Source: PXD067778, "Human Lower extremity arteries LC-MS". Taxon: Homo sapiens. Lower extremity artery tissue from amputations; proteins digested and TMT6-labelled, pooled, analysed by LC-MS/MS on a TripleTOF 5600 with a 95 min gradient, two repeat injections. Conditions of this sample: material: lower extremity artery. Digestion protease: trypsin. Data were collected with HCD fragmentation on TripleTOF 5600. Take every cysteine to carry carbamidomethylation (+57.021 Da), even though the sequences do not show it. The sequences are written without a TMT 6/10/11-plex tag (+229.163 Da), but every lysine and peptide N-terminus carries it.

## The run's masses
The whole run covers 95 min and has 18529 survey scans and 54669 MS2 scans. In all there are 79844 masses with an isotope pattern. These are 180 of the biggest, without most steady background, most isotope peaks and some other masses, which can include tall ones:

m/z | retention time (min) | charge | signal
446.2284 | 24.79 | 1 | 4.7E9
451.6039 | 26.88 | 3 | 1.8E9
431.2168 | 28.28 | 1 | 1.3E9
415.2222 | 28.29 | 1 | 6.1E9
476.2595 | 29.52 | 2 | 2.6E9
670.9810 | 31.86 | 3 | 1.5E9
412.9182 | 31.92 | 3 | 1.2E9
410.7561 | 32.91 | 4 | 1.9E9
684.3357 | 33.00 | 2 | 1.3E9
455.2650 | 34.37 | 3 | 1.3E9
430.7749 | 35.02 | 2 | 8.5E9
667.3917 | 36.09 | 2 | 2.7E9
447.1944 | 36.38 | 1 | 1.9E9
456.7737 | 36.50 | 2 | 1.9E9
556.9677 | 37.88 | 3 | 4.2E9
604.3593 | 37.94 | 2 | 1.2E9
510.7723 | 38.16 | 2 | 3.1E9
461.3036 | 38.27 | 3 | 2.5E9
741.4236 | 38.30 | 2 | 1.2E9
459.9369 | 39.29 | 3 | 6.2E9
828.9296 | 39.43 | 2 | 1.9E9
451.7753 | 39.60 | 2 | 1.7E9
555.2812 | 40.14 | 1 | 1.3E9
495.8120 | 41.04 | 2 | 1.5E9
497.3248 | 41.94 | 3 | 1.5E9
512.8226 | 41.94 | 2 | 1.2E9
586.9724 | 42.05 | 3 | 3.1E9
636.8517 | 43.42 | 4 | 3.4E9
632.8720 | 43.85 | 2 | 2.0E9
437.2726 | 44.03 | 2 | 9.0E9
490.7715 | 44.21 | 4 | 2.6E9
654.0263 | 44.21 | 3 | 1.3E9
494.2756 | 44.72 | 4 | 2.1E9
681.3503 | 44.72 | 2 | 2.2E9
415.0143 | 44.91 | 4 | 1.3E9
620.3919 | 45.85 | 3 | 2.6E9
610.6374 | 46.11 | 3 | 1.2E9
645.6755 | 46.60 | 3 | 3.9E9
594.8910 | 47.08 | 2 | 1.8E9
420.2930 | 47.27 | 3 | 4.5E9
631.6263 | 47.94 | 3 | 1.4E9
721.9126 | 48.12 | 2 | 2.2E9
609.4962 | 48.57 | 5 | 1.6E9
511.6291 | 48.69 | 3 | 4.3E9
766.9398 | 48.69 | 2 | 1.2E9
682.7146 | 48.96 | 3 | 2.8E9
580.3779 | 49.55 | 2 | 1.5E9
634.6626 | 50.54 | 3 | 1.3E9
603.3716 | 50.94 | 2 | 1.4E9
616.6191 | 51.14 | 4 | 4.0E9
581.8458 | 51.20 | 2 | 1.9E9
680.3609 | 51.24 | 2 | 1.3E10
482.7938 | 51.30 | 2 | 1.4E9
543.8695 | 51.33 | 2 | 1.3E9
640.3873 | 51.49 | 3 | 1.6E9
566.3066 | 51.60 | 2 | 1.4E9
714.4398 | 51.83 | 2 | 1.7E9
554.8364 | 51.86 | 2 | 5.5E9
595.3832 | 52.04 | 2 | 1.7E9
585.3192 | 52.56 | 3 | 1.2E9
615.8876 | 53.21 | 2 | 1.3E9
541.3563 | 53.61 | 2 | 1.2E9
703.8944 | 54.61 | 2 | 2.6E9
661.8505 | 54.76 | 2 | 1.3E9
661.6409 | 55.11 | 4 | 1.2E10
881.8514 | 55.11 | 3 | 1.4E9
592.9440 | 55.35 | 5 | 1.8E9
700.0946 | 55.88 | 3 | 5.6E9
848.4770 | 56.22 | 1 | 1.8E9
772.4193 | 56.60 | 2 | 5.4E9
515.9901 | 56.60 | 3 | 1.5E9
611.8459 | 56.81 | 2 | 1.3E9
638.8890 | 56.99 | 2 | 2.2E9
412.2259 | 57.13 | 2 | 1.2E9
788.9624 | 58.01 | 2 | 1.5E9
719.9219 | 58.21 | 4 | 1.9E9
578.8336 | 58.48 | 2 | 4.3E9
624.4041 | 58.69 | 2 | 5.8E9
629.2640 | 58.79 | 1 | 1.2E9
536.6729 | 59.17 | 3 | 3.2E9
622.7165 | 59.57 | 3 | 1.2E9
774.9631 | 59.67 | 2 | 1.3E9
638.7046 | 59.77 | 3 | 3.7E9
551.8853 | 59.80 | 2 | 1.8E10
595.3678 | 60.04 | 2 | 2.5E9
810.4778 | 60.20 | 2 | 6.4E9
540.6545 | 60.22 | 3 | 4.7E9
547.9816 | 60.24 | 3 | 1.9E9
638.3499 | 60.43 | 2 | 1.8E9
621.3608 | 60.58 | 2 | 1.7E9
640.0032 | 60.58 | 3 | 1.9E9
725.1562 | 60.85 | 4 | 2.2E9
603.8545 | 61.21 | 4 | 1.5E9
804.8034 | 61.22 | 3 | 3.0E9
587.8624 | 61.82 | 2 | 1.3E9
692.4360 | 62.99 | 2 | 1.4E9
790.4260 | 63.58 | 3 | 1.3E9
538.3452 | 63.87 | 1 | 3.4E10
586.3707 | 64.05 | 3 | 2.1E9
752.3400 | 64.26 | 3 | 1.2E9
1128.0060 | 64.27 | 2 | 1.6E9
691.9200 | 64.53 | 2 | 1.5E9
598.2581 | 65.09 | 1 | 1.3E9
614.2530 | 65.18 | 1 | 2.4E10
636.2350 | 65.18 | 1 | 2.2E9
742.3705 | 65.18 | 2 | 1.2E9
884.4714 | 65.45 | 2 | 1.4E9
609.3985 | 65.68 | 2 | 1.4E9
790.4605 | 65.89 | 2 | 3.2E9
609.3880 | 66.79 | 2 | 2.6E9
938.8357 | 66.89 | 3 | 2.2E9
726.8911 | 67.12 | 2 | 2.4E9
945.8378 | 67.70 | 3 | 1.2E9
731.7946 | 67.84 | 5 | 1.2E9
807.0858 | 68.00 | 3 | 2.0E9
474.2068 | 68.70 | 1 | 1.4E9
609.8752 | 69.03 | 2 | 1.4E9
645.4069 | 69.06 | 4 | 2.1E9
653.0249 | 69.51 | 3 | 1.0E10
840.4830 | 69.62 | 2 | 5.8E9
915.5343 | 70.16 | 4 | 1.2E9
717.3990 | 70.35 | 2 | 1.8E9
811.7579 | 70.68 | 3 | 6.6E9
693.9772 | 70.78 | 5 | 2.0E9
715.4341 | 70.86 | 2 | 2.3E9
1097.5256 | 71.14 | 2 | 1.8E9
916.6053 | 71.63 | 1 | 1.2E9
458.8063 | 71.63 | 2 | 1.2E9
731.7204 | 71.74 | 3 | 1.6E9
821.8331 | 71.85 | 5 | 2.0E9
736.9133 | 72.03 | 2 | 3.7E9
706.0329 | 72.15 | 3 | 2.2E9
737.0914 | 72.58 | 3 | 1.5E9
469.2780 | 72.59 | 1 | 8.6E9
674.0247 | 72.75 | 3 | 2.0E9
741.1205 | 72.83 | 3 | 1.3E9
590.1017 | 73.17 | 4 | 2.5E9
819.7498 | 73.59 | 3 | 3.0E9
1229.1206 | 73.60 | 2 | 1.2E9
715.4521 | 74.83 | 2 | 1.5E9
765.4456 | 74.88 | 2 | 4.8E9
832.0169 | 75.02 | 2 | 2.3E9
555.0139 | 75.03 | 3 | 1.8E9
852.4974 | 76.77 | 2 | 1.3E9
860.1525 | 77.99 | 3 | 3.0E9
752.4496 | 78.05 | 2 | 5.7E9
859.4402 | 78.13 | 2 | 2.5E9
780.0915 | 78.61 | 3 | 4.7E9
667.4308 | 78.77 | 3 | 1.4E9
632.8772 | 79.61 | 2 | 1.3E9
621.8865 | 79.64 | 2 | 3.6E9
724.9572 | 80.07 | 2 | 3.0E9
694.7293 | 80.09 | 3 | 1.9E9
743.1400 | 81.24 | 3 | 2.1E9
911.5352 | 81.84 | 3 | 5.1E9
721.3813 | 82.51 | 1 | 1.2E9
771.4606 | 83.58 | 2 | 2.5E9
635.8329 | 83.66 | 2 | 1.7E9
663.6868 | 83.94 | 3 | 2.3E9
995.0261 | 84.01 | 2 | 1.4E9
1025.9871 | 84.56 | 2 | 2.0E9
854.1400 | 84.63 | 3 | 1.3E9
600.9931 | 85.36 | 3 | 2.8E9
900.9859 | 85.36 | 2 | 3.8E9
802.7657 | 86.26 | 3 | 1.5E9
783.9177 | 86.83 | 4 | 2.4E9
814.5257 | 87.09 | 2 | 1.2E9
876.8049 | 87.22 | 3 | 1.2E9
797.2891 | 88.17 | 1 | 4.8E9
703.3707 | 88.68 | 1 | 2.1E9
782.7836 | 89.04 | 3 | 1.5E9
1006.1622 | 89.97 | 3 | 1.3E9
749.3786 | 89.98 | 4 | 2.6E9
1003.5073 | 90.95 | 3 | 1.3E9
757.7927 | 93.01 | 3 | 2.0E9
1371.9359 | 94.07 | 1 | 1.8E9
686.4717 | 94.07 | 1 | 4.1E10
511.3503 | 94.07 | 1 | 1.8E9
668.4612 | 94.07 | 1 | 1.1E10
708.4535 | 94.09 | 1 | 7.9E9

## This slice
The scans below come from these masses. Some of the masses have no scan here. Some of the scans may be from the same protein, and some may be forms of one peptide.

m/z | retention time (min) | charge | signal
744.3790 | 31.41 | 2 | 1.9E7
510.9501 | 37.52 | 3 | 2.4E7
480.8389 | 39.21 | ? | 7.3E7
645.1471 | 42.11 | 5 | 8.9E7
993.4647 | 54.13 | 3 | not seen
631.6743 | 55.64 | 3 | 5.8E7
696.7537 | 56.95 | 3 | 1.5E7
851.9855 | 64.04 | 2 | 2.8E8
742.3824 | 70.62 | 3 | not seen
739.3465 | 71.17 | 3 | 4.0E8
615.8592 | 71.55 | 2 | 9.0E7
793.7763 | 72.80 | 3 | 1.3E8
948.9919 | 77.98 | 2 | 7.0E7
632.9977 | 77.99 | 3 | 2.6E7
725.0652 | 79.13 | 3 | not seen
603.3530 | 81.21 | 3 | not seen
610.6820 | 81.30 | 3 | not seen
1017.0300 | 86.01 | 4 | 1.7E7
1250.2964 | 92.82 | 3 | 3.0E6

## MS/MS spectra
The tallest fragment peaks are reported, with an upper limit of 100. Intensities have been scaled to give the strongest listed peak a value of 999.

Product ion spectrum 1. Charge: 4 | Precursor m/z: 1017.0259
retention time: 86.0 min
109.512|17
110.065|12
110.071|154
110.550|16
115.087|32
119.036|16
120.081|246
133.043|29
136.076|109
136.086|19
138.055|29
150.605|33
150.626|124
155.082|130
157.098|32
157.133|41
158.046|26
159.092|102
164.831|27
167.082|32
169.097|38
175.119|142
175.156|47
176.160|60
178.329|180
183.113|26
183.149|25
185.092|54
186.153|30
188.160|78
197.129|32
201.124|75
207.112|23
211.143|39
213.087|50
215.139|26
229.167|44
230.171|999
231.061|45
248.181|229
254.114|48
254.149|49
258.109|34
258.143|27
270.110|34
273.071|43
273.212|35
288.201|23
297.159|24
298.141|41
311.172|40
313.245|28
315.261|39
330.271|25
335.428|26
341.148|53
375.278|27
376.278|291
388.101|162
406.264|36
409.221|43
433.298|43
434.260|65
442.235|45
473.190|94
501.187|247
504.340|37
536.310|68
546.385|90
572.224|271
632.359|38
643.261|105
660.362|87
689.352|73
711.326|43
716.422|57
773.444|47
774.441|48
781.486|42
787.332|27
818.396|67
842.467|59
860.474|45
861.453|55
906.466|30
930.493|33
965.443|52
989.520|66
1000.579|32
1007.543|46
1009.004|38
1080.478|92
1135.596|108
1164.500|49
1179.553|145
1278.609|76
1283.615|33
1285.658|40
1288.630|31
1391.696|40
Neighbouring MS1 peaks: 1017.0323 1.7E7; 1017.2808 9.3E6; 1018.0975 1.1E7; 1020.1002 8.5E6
Putative peptide: GFPEISFQPSSAVVVTWESVAPYQGPSRDPDQK selected as M+1 (moderate, 75%); else GFPEISFQPSSAVVVTWESVAPYQ[+0.9840]GPSRDPDQK (very low, 10%)
Source protein: Nidogen-1 (NID1, P14543)
Ion assignments (first sequence): immonium F (120.081); immonium Y (136.076); immonium W (159.092); tag ion (230.171); y1+ (376.278); a2+ (406.264); b2+ (434.260); y2+ (504.340); a4+ (632.359); b4+ (660.362); y4+ (716.422); b5+ (773.444); b5+ iso1 (774.441); b6-H2O+ (842.467); b6+ (860.474); b7-H2O+ (989.520); b7+ (1007.543); b8+ (1135.596); y21-NH3++ (1285.658)

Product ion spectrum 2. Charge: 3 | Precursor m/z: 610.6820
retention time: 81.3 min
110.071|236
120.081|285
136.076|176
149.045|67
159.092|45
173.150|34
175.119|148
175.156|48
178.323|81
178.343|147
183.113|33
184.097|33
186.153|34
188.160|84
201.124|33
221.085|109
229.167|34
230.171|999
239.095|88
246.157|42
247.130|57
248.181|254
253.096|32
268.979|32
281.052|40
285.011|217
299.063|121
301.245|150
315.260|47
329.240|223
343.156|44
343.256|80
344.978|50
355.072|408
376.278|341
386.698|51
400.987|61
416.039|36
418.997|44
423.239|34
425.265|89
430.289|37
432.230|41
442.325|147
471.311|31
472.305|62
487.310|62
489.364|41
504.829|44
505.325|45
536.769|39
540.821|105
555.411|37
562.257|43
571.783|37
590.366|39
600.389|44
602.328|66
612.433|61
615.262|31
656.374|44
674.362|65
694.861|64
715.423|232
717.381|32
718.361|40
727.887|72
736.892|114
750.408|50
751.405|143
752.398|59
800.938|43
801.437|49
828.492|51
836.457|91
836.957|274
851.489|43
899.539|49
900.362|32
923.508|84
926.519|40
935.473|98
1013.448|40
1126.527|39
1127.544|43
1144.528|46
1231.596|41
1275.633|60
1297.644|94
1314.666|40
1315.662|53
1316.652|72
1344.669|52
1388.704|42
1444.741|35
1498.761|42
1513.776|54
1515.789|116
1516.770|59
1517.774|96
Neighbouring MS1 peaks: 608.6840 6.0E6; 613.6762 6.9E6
Putative peptide: VIIGLAFDCVDK with a sodium ion in place of a proton (+21.982 Da); the site is not settled (high, 90%)
Source protein: Nidogen-1 (NID1, P14543)
Ion assignments: immonium F (120.081); tag ion (230.171); y2++ (246.157); a1+ (301.245); b1+ (329.240); y1+ (376.278); b2+ (442.325); b3+ (555.411); b4+ (612.433); y10++ (694.861); y4+ (750.408); y11++ (751.405); y9+ (1275.633); y10+ (1388.704)

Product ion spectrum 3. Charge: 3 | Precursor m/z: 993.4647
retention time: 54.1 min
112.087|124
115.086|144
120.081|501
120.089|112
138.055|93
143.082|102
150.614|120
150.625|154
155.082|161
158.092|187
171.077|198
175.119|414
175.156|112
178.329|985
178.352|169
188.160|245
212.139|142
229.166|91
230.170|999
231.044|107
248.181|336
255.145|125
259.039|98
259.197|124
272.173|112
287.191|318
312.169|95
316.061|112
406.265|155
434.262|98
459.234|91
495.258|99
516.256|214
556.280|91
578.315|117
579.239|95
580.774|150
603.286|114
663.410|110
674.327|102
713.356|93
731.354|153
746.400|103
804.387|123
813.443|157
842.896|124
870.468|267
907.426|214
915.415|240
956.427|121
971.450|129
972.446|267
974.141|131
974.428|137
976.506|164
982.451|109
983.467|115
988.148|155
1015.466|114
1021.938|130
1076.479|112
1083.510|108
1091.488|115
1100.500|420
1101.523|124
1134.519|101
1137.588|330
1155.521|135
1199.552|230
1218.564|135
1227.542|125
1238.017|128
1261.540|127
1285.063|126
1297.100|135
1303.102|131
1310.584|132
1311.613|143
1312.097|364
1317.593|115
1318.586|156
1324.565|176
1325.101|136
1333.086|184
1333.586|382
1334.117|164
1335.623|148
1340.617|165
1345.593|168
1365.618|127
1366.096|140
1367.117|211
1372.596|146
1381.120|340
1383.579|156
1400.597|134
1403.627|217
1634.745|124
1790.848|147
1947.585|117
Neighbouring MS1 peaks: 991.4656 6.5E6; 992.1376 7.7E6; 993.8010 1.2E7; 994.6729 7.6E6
Putative peptide: no peptide assigned

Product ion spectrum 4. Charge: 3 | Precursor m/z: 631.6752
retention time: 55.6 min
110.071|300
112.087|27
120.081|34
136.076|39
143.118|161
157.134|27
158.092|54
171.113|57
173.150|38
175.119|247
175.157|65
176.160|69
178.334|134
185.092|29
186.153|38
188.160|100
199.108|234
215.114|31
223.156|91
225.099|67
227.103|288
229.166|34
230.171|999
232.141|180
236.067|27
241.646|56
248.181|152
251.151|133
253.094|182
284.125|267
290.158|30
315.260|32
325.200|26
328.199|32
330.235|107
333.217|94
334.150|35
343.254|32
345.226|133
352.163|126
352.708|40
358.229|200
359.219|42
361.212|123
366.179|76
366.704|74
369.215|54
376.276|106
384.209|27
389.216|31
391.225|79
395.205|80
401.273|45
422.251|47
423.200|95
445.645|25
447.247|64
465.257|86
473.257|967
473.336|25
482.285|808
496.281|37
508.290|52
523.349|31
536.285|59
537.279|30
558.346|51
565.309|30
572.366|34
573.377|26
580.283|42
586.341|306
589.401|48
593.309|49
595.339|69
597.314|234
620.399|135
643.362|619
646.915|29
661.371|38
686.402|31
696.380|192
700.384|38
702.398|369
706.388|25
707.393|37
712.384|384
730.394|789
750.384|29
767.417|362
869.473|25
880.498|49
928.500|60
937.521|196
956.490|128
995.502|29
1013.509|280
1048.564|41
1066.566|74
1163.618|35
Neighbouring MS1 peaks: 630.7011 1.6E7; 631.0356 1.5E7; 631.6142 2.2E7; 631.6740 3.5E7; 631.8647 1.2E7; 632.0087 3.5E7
Putative peptide: QDLGSPEGIAVDHLGR (very high, 99%)
Source protein: Nidogen-1 (NID1, P14543)
Ion assignments: immonium H (110.071); immonium R-NH3 (112.087); internal-LG-CO (143.118); y1-NH3+ (158.092); internal-LG (171.113); y1+ (175.119); internal-SP (185.092); internal-PE-CO (199.108); y2-NH3+ (215.114); internal-HL-CO (223.156); internal-DH-CO (225.099); internal-PE (227.103); tag ion (230.171); y2+ (232.141); y4++ (241.646); internal-HL (251.151); internal-DH (253.094); internal-PEG (284.125); y3-NH3+ (328.199); a1+ (330.235); y3+ (345.226); internal-VDH (352.163); b1+ (358.229); internal-DHL (366.179); y7++ (384.209); internal-AVDH (423.200); y4-NH3+ (465.257); b2+ (473.257); y4+ (482.285); a3+ (558.346); y5-NH3+ (580.283); b3+ (586.341); y5+ (597.314); b4+ (643.362); y6+ (696.380); a5+ (702.398); b5-H2O+ (712.384); b5+ (730.394); y7-NH3+ (750.384); y7+ (767.417); y8+ (880.498); a7+ (928.500); y9+ (937.521); b7+ (956.490); b8-H2O+ (995.502); b8+ (1013.509); y10-H2O+ (1048.564); y10+ (1066.566); y11+ (1163.618)

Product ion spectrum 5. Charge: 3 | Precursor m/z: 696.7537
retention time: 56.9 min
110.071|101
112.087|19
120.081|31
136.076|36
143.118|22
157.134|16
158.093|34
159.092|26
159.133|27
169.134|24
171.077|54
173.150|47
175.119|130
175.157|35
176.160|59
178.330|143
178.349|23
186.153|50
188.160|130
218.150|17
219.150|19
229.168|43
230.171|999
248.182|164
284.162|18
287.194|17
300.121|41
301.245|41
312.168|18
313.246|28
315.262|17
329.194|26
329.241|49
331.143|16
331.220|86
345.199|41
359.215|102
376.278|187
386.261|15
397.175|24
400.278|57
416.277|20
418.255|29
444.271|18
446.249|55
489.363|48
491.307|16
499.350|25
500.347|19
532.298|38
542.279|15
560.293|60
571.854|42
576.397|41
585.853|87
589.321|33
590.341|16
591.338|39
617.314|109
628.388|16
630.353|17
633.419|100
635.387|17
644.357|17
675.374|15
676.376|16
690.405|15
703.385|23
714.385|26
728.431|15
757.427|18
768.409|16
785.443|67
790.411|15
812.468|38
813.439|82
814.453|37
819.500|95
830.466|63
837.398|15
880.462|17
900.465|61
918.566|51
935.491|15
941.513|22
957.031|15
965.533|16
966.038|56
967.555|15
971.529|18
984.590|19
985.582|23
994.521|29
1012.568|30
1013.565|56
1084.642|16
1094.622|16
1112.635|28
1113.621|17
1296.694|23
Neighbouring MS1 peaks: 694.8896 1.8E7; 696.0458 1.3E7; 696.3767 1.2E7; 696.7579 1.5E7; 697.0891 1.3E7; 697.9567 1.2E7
Putative peptide: ESNGPVKVWGSIK (very high, 99%)
Source protein: Superoxide dismutase [Cu-Zn] (SOD1, P00441)
Ion assignments: immonium W (159.092); tag ion (230.171); internal-WGS (331.143); a1+ (331.220); b1+ (359.215); y1+ (376.278); a2+ (418.255); b2+ (446.249); y2+ (489.363); a3+ (532.298); b3-H2O+ (542.279); b3+ (560.293); y3+ (576.397); b7++ (585.853); a4+ (589.321); b4+ (617.314); y4+ (633.419); b8++ (635.387); b9++ (728.431); a6+ (785.443); b6+ (813.439); y5+ (819.500); y6+ (918.566)

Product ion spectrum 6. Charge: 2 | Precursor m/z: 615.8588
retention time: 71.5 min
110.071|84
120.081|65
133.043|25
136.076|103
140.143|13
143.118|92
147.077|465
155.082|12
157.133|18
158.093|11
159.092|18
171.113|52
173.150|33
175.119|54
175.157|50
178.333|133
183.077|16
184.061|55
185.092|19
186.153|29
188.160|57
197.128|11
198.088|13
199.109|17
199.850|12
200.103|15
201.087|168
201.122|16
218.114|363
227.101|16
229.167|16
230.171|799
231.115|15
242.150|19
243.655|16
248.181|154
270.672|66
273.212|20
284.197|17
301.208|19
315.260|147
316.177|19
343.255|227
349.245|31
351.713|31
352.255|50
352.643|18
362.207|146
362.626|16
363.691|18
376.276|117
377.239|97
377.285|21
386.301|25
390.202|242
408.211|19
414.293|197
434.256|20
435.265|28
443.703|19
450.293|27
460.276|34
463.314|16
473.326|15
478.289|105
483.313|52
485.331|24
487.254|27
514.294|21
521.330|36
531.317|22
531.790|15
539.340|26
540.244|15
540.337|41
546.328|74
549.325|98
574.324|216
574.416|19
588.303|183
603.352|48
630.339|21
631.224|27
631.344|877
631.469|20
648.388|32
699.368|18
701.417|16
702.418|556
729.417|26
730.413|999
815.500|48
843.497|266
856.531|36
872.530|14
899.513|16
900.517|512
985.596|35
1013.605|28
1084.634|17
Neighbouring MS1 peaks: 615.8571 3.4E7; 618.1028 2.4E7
Putative peptide: LACGVIGIAQ (very high, 99%)
Source protein: Superoxide dismutase [Cu-Zn] (SOD1, P00441)
Ion assignments: immonium C(cam) (133.043); internal-IG-CO (143.118); y1+ (147.077); internal-IG (171.113); y2-H2O+ (200.103); y2-NH3+ (201.087); y2+ (218.114); tag ion (230.171); internal-GIA (242.150); internal-IGI (284.197); a1+ (315.260); b1+ (343.255); a2+ (386.301); b2+ (414.293); a3+ (546.328); b3+ (574.324); a4+ (603.352); b4+ (631.344); a5+ (702.418); b5+ (730.413); a6+ (815.500); b6+ (843.497); a7+ (872.530); b7+ (900.517); b8+ (1013.605); b9+ (1084.634)

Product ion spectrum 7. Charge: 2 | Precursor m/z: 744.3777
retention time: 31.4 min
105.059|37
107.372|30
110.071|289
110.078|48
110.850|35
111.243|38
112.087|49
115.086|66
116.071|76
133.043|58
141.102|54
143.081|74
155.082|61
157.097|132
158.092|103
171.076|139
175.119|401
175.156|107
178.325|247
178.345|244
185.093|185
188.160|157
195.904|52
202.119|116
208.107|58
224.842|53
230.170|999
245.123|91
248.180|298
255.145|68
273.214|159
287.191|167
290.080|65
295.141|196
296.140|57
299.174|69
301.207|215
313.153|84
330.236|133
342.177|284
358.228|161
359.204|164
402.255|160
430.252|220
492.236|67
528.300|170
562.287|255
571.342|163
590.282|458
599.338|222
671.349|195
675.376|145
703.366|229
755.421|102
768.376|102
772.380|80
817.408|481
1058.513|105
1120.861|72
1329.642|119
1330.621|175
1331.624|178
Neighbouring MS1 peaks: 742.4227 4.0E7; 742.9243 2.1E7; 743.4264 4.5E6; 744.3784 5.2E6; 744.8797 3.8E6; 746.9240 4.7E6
Putative peptide: AECLNPSQPSR (very high, 99%)
Source protein: Nidogen-1 (NID1, P14543)
Ion assignments: immonium R-NH3 (112.087); immonium C(cam) (133.043); y1-NH3+ (158.092); y1+ (175.119); tag ion (230.170); y2-NH3+ (245.123); a1+ (273.214); internal-PSQ-H2O (295.141); b1+ (301.207); internal-PSQ (313.153); y3-NH3+ (342.177); y3+ (359.204); a2+ (402.255); b2+ (430.252); a3+ (562.287); b3+ (590.282); y6+ (671.349); b4+ (703.366); b5+ (817.408); y9+ (1058.513)

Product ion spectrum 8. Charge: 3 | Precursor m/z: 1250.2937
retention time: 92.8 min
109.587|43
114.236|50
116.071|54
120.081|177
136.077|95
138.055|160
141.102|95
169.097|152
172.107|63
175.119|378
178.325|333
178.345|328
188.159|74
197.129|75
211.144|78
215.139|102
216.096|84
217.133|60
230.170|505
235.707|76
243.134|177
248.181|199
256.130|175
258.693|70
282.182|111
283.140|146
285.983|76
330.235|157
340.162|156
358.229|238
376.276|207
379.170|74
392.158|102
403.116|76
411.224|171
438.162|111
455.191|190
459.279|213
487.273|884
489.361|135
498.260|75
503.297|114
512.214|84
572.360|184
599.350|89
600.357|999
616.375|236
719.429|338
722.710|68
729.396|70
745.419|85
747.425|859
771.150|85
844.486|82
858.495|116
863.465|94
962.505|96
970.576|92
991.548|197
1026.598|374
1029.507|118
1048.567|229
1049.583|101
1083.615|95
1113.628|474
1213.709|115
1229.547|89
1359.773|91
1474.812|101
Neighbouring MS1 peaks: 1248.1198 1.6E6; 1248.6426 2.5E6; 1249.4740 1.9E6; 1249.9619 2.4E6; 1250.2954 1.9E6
Putative peptide: QELFPFGPGQGDLELEDGDDFVSPALELSGALR selected as M+1 (very high, 98%)
Source protein: Nidogen-1 (NID1, P14543)
Ion assignments: immonium F (120.081); internal-PA-CO (141.102); internal-PA (169.097); y1+ (175.119); internal-EL-CO (215.139); internal-SGA (216.096); tag ion (230.170); internal-EL (243.134); internal-SPA (256.130); internal-PAL (282.182); internal-PGQ (283.140); a1+ (330.235); internal-GPGQ (340.162); b1+ (358.229); internal-PALE (411.224); internal-PGQGD (455.191); a2+ (459.279); b2+ (487.273); y5+ (503.297); a3+ (572.360); y6-NH3+ (599.350); b3+ (600.357); y6+ (616.375); a4+ (719.429); y14-NH3++ (729.396); y7+ (745.419); b4+ (747.425); b5+ (844.486); y8+ (858.495); b6+ (991.548); y10+ (1026.598); b7+ (1048.567); y11+ (1113.628); y13+ (1359.773); y14+ (1474.812)

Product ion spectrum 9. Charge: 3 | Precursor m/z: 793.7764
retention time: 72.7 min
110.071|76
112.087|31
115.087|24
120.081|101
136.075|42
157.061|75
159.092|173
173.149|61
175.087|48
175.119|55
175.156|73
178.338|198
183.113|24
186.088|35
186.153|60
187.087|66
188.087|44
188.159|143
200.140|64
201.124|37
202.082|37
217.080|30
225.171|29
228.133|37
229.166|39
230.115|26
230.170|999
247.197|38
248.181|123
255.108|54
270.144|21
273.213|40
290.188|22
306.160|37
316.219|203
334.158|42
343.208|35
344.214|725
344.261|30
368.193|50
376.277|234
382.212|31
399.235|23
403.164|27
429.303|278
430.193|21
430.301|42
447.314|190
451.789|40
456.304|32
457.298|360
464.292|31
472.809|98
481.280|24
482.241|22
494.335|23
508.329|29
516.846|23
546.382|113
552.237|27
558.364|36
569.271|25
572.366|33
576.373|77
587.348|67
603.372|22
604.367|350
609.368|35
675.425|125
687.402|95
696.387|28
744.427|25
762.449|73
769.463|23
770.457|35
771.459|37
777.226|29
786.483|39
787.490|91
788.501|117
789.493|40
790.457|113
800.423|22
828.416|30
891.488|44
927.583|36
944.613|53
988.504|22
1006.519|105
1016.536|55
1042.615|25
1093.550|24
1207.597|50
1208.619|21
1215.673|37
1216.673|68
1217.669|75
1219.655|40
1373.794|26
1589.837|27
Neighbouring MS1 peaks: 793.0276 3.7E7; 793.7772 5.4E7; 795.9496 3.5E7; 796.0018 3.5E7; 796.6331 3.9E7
Putative peptide: NIFWTDSNLDRIEVAK (very high, 99%)
Source protein: Nidogen-1 (NID1, P14543)
Ion assignments: immonium R-NH3 (112.087); immonium F (120.081); immonium W (159.092); internal-NL-CO (200.140); internal-SN (202.082); internal-TD (217.080); internal-NL (228.133); tag ion (230.170); internal-FW-CO (306.160); a1+ (316.219); internal-FW (334.158); b1+ (344.214); y1+ (376.277); internal-RIE (399.235); internal-WTD (403.164); a2+ (429.303); internal-DSNL (430.193); y2+ (447.314); b2+ (457.298); y6-NH3++ (464.292); y6++ (472.809); y3+ (546.382); a3+ (576.373); b3+ (604.367); y4+ (675.425); y10++ (687.402); b5+ (891.488); y6-NH3+ (927.583); y6+ (944.613); b6-H2O+ (988.504); b6+ (1006.519); y7-NH3+ (1042.615); b7+ (1093.550); b8+ (1207.597); y10+ (1373.794)

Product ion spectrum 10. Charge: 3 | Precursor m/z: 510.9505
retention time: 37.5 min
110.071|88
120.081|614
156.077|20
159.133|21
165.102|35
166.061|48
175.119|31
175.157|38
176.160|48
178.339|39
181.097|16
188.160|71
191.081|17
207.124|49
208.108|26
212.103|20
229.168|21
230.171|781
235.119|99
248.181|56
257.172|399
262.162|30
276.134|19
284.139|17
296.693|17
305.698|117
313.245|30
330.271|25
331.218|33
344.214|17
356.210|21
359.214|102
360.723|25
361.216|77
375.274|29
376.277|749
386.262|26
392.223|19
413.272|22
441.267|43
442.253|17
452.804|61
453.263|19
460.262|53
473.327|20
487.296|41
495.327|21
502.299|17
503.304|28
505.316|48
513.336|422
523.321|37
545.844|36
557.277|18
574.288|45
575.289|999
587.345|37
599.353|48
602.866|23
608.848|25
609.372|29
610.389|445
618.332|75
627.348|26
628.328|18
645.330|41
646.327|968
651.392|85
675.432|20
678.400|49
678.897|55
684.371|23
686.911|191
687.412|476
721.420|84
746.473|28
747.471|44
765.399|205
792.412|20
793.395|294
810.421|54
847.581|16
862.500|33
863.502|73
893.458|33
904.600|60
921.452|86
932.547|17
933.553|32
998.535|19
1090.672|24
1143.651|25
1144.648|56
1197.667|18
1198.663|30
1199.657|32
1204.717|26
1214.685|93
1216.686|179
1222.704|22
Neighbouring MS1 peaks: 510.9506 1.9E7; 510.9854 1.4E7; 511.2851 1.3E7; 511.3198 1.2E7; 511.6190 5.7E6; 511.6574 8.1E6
Putative peptide: ETDAFQPHK (very high, 99%)
Source protein: Nidogen-1 (NID1, P14543)
Ion assignments: immonium H (110.071); immonium F (120.081); internal-PH-CO (207.124); tag ion (230.171); internal-PH (235.119); y2++ (257.172); internal-FQ (276.134); y3++ (305.698); a1+ (331.218); b1+ (359.214); y4-NH3++ (361.216); y1+ (376.277); b2-H2O+ (442.253); b2+ (460.262); y2-H2O+ (495.327); y2+ (513.336); b3-H2O+ (557.277); b3+ (575.289); y3+ (610.389); a4+ (618.332); b4+ (646.327); y4-NH3+ (721.420); a5+ (765.399); b5+ (793.395); a6+ (893.458); b6+ (921.452)
Likely also present: PNWGGGKK [z=3] - b2+ (441.267); b3+ (627.348); b4+ (684.371); y4+ (847.581); y5+ (904.600); y7+ (1204.717)

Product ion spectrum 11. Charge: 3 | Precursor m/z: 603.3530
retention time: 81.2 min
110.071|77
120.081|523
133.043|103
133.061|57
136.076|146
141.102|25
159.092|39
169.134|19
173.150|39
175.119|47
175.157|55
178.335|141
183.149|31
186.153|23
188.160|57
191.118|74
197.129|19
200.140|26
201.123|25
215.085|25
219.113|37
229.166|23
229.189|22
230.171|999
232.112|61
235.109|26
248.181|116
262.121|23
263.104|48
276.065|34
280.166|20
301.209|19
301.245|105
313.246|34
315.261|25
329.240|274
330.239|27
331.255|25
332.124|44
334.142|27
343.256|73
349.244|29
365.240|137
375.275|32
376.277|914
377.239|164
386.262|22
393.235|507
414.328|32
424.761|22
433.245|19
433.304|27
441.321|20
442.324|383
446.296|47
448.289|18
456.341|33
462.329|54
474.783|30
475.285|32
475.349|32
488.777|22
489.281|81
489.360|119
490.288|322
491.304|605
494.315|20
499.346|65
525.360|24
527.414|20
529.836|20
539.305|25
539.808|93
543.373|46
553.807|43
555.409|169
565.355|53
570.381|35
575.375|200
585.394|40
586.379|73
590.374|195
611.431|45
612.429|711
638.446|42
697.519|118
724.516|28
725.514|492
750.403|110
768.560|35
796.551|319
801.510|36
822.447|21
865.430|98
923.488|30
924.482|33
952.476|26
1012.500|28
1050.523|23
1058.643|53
Against scan 2, this peptide measures about 21.99 Da lighter. Shared peaks include scan 2's b1+, b2+, b3+, b4+, y1+ and y4+.
Putative peptide: VIIGLAFDCVDK (very high, 99%)
Source protein: Nidogen-1 (NID1, P14543)
Ion assignments: immonium F (120.081); immonium C(cam) (133.043); internal-AF-CO (191.118); internal-AF (219.113); tag ion (230.171); internal-FD-CO (235.109); internal-FD (263.104); internal-DC (276.065); a1+ (301.245); b1+ (329.240); internal-AFD (334.142); y1+ (376.277); a2+ (414.328); b2+ (442.324); y2+ (491.304); a3+ (527.414); b3+ (555.409); y3+ (590.374); b4+ (612.429); a5+ (697.519); b5+ (725.514); y4+ (750.403); a6+ (768.560); b6+ (796.551); y5+ (865.430); y6+ (1012.500); b8+ (1058.643)

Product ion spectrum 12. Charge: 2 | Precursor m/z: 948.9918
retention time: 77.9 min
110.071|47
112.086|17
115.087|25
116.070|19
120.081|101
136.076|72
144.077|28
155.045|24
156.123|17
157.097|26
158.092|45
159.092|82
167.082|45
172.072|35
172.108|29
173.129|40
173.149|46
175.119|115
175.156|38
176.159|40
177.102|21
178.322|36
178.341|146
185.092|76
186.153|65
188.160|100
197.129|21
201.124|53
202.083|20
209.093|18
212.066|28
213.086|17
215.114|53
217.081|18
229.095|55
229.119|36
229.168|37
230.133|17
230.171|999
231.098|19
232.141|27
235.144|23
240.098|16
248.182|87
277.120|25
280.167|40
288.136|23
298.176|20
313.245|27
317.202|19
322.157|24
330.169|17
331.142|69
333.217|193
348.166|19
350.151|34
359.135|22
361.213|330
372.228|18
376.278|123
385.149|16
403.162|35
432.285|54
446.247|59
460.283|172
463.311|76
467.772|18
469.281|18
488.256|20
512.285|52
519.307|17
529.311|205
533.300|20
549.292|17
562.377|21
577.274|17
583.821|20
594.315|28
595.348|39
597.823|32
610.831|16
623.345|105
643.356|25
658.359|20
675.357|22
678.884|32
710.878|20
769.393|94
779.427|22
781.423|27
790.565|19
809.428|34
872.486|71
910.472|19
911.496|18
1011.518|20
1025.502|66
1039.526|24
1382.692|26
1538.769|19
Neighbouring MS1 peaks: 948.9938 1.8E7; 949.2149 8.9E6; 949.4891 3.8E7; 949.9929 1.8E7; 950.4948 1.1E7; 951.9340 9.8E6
Putative peptide: MVYWTDITEPSIGR (very high, 99%)
Source protein: Nidogen-1 (NID1, P14543)
Ion assignments: immonium R-NH3 (112.086); immonium Y (136.076); y1-NH3+ (158.092); immonium W (159.092); y1+ (175.119); y2-NH3+ (215.114); tag ion (230.171); y2+ (232.141); internal-PSI-H2O (280.167); internal-PSI (298.176); internal-TDI (330.169); a1+ (333.217); b1+ (361.213); internal-WTD (403.162); a2+ (432.285); b2+ (460.283); y5-NH3+ (512.285); y5+ (529.311); a3+ (595.348); b3+ (623.345); y6+ (658.359); b4+ (809.428); y8+ (872.486); b5+ (910.472); b6+ (1025.502)

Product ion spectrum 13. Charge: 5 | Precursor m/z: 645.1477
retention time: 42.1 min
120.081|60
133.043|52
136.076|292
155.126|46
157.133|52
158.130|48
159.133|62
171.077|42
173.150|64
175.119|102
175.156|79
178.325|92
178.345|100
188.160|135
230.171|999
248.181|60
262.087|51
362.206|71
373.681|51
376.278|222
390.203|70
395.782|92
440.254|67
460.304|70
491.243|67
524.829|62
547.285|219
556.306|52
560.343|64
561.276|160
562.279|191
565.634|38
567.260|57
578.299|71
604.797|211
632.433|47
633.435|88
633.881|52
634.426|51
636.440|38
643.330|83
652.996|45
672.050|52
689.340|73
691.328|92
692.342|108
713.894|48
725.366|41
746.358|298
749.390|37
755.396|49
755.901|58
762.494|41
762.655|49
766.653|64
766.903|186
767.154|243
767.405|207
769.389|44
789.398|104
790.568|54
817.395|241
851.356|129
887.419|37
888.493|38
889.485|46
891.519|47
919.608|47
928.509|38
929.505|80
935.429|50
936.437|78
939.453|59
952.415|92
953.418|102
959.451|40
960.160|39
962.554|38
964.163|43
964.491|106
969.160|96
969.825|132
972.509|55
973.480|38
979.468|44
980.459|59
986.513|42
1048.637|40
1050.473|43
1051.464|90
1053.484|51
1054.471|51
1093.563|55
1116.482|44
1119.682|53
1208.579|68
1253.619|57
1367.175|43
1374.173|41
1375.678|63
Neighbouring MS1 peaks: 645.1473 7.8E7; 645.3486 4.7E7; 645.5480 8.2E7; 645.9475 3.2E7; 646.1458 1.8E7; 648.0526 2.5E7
Putative peptide: unassigned

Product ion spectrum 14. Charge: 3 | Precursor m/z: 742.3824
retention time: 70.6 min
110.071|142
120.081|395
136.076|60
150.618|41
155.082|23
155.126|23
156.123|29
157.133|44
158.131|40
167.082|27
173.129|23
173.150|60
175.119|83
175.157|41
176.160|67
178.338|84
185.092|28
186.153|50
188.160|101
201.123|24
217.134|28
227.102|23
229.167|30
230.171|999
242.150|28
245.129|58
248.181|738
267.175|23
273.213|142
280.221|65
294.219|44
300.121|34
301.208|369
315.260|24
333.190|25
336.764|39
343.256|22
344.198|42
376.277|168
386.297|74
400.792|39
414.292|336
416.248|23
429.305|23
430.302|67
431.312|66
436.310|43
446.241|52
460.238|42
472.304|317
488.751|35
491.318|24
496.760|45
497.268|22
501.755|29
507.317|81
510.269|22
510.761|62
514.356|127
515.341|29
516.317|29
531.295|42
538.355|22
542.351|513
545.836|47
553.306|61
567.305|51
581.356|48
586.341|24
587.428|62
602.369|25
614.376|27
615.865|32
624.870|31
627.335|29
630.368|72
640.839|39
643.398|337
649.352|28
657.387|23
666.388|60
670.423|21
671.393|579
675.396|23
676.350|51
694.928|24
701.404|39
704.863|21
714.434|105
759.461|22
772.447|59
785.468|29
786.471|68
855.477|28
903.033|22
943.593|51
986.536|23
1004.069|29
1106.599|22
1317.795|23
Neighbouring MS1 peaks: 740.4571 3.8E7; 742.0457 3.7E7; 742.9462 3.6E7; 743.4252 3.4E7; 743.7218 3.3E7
Putative peptide: not identified

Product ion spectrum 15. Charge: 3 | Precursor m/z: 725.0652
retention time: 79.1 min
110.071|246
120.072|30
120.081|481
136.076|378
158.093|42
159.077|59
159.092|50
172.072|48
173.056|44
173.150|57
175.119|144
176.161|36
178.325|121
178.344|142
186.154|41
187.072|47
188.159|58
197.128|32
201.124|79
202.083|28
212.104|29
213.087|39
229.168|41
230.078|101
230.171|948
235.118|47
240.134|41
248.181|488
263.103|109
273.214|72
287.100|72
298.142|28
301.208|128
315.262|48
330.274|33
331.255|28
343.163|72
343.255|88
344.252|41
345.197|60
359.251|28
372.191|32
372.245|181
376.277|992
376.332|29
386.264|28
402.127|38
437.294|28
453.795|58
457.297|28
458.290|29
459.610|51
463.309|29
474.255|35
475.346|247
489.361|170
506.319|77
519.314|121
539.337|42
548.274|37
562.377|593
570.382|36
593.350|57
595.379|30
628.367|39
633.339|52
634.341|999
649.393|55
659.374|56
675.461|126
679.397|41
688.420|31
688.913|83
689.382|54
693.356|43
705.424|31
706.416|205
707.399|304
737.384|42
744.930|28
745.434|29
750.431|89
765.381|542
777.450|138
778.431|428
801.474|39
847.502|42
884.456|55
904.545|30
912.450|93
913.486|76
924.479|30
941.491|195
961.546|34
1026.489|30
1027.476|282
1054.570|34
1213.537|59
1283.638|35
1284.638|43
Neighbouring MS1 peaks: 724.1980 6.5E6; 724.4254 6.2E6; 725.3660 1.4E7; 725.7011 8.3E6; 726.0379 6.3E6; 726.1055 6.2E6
Putative peptide: LYSNAYLNDLAGCIK (very high, 99%)
Source protein: Aldehyde dehydrogenase 1A1 (ALDH1A1, P00352)
Ion assignments: immonium Y (136.076); tag ion (230.171); a1+ (315.262); internal-LND (343.163); b1+ (343.255); y4-NH3++ (345.197); y1-NH3+ (359.251); y1+ (376.277); y2+ (489.361); b2+ (506.319); b3+ (593.350); y3+ (649.393); a4+ (679.397); b4-H2O+ (689.382); y4+ (706.416); b4+ (707.399); y5+ (777.450); b5+ (778.431); b6+ (941.491); b7+ (1054.570)
Likely also present: AAFDMFDADGGGDISVK [z=3] - b2+ (372.245); y2+ (475.346); b3+ (519.314); y3+ (562.377); b4+ (634.341); y4+ (675.461); b5+ (765.381); b6+ (912.450); b7+ (1027.476); b9+ (1213.537)

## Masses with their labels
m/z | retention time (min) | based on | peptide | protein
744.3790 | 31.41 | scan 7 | AECLNPSQPSR | NID1
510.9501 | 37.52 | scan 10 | ETDAFQPHK | NID1
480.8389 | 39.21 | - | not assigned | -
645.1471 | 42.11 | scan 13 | not assigned | -
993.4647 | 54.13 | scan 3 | not assigned | -
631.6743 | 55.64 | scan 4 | QDLGSPEGIAVDHLGR | NID1
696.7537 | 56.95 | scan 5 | ESNGPVKVWGSIK | SOD1
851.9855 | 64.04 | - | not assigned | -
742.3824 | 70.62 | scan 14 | not assigned | -
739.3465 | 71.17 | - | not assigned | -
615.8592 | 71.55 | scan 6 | LACGVIGIAQ | SOD1
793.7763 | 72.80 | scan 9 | NIFWTDSNLDRIEVAK | NID1
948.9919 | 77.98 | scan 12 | MVYWTDITEPSIGR | NID1
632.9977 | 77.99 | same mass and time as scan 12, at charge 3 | MVYWTDITEPSIGR | NID1
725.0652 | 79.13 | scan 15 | LYSNAYLNDLAGCIK | ALDH1A1
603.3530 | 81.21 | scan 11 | VIIGLAFDCVDK | NID1
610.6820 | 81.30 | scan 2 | VIIGLAFDCVDK with a sodium ion in place of a proton (+21.982 Da); the site is not settled | NID1
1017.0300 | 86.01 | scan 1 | GFPEISFQPSSAVVVTWESVAPYQGPSRDPDQK selected as M+1 (uncertain) | NID1
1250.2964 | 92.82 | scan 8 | QELFPFGPGQGDLELEDGDDFVSPALELSGALR selected as M+1 | NID1

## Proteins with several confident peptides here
- Scans 1, 2, 4, 7, 8, 9, 10, 11 and 12: 8 peptides of Nidogen-1 (NID1, P14543). These scans cover residues 32-64, 141-173, 979-1004, 1018-1049, 1133-1143 and 1183-1191 of its 1247 residues.
- Scans 5 and 6: 2 peptides of Superoxide dismutase [Cu-Zn] (SOD1, P00441). These scans cover residues 25-37 and 145-154 of its 154 residues.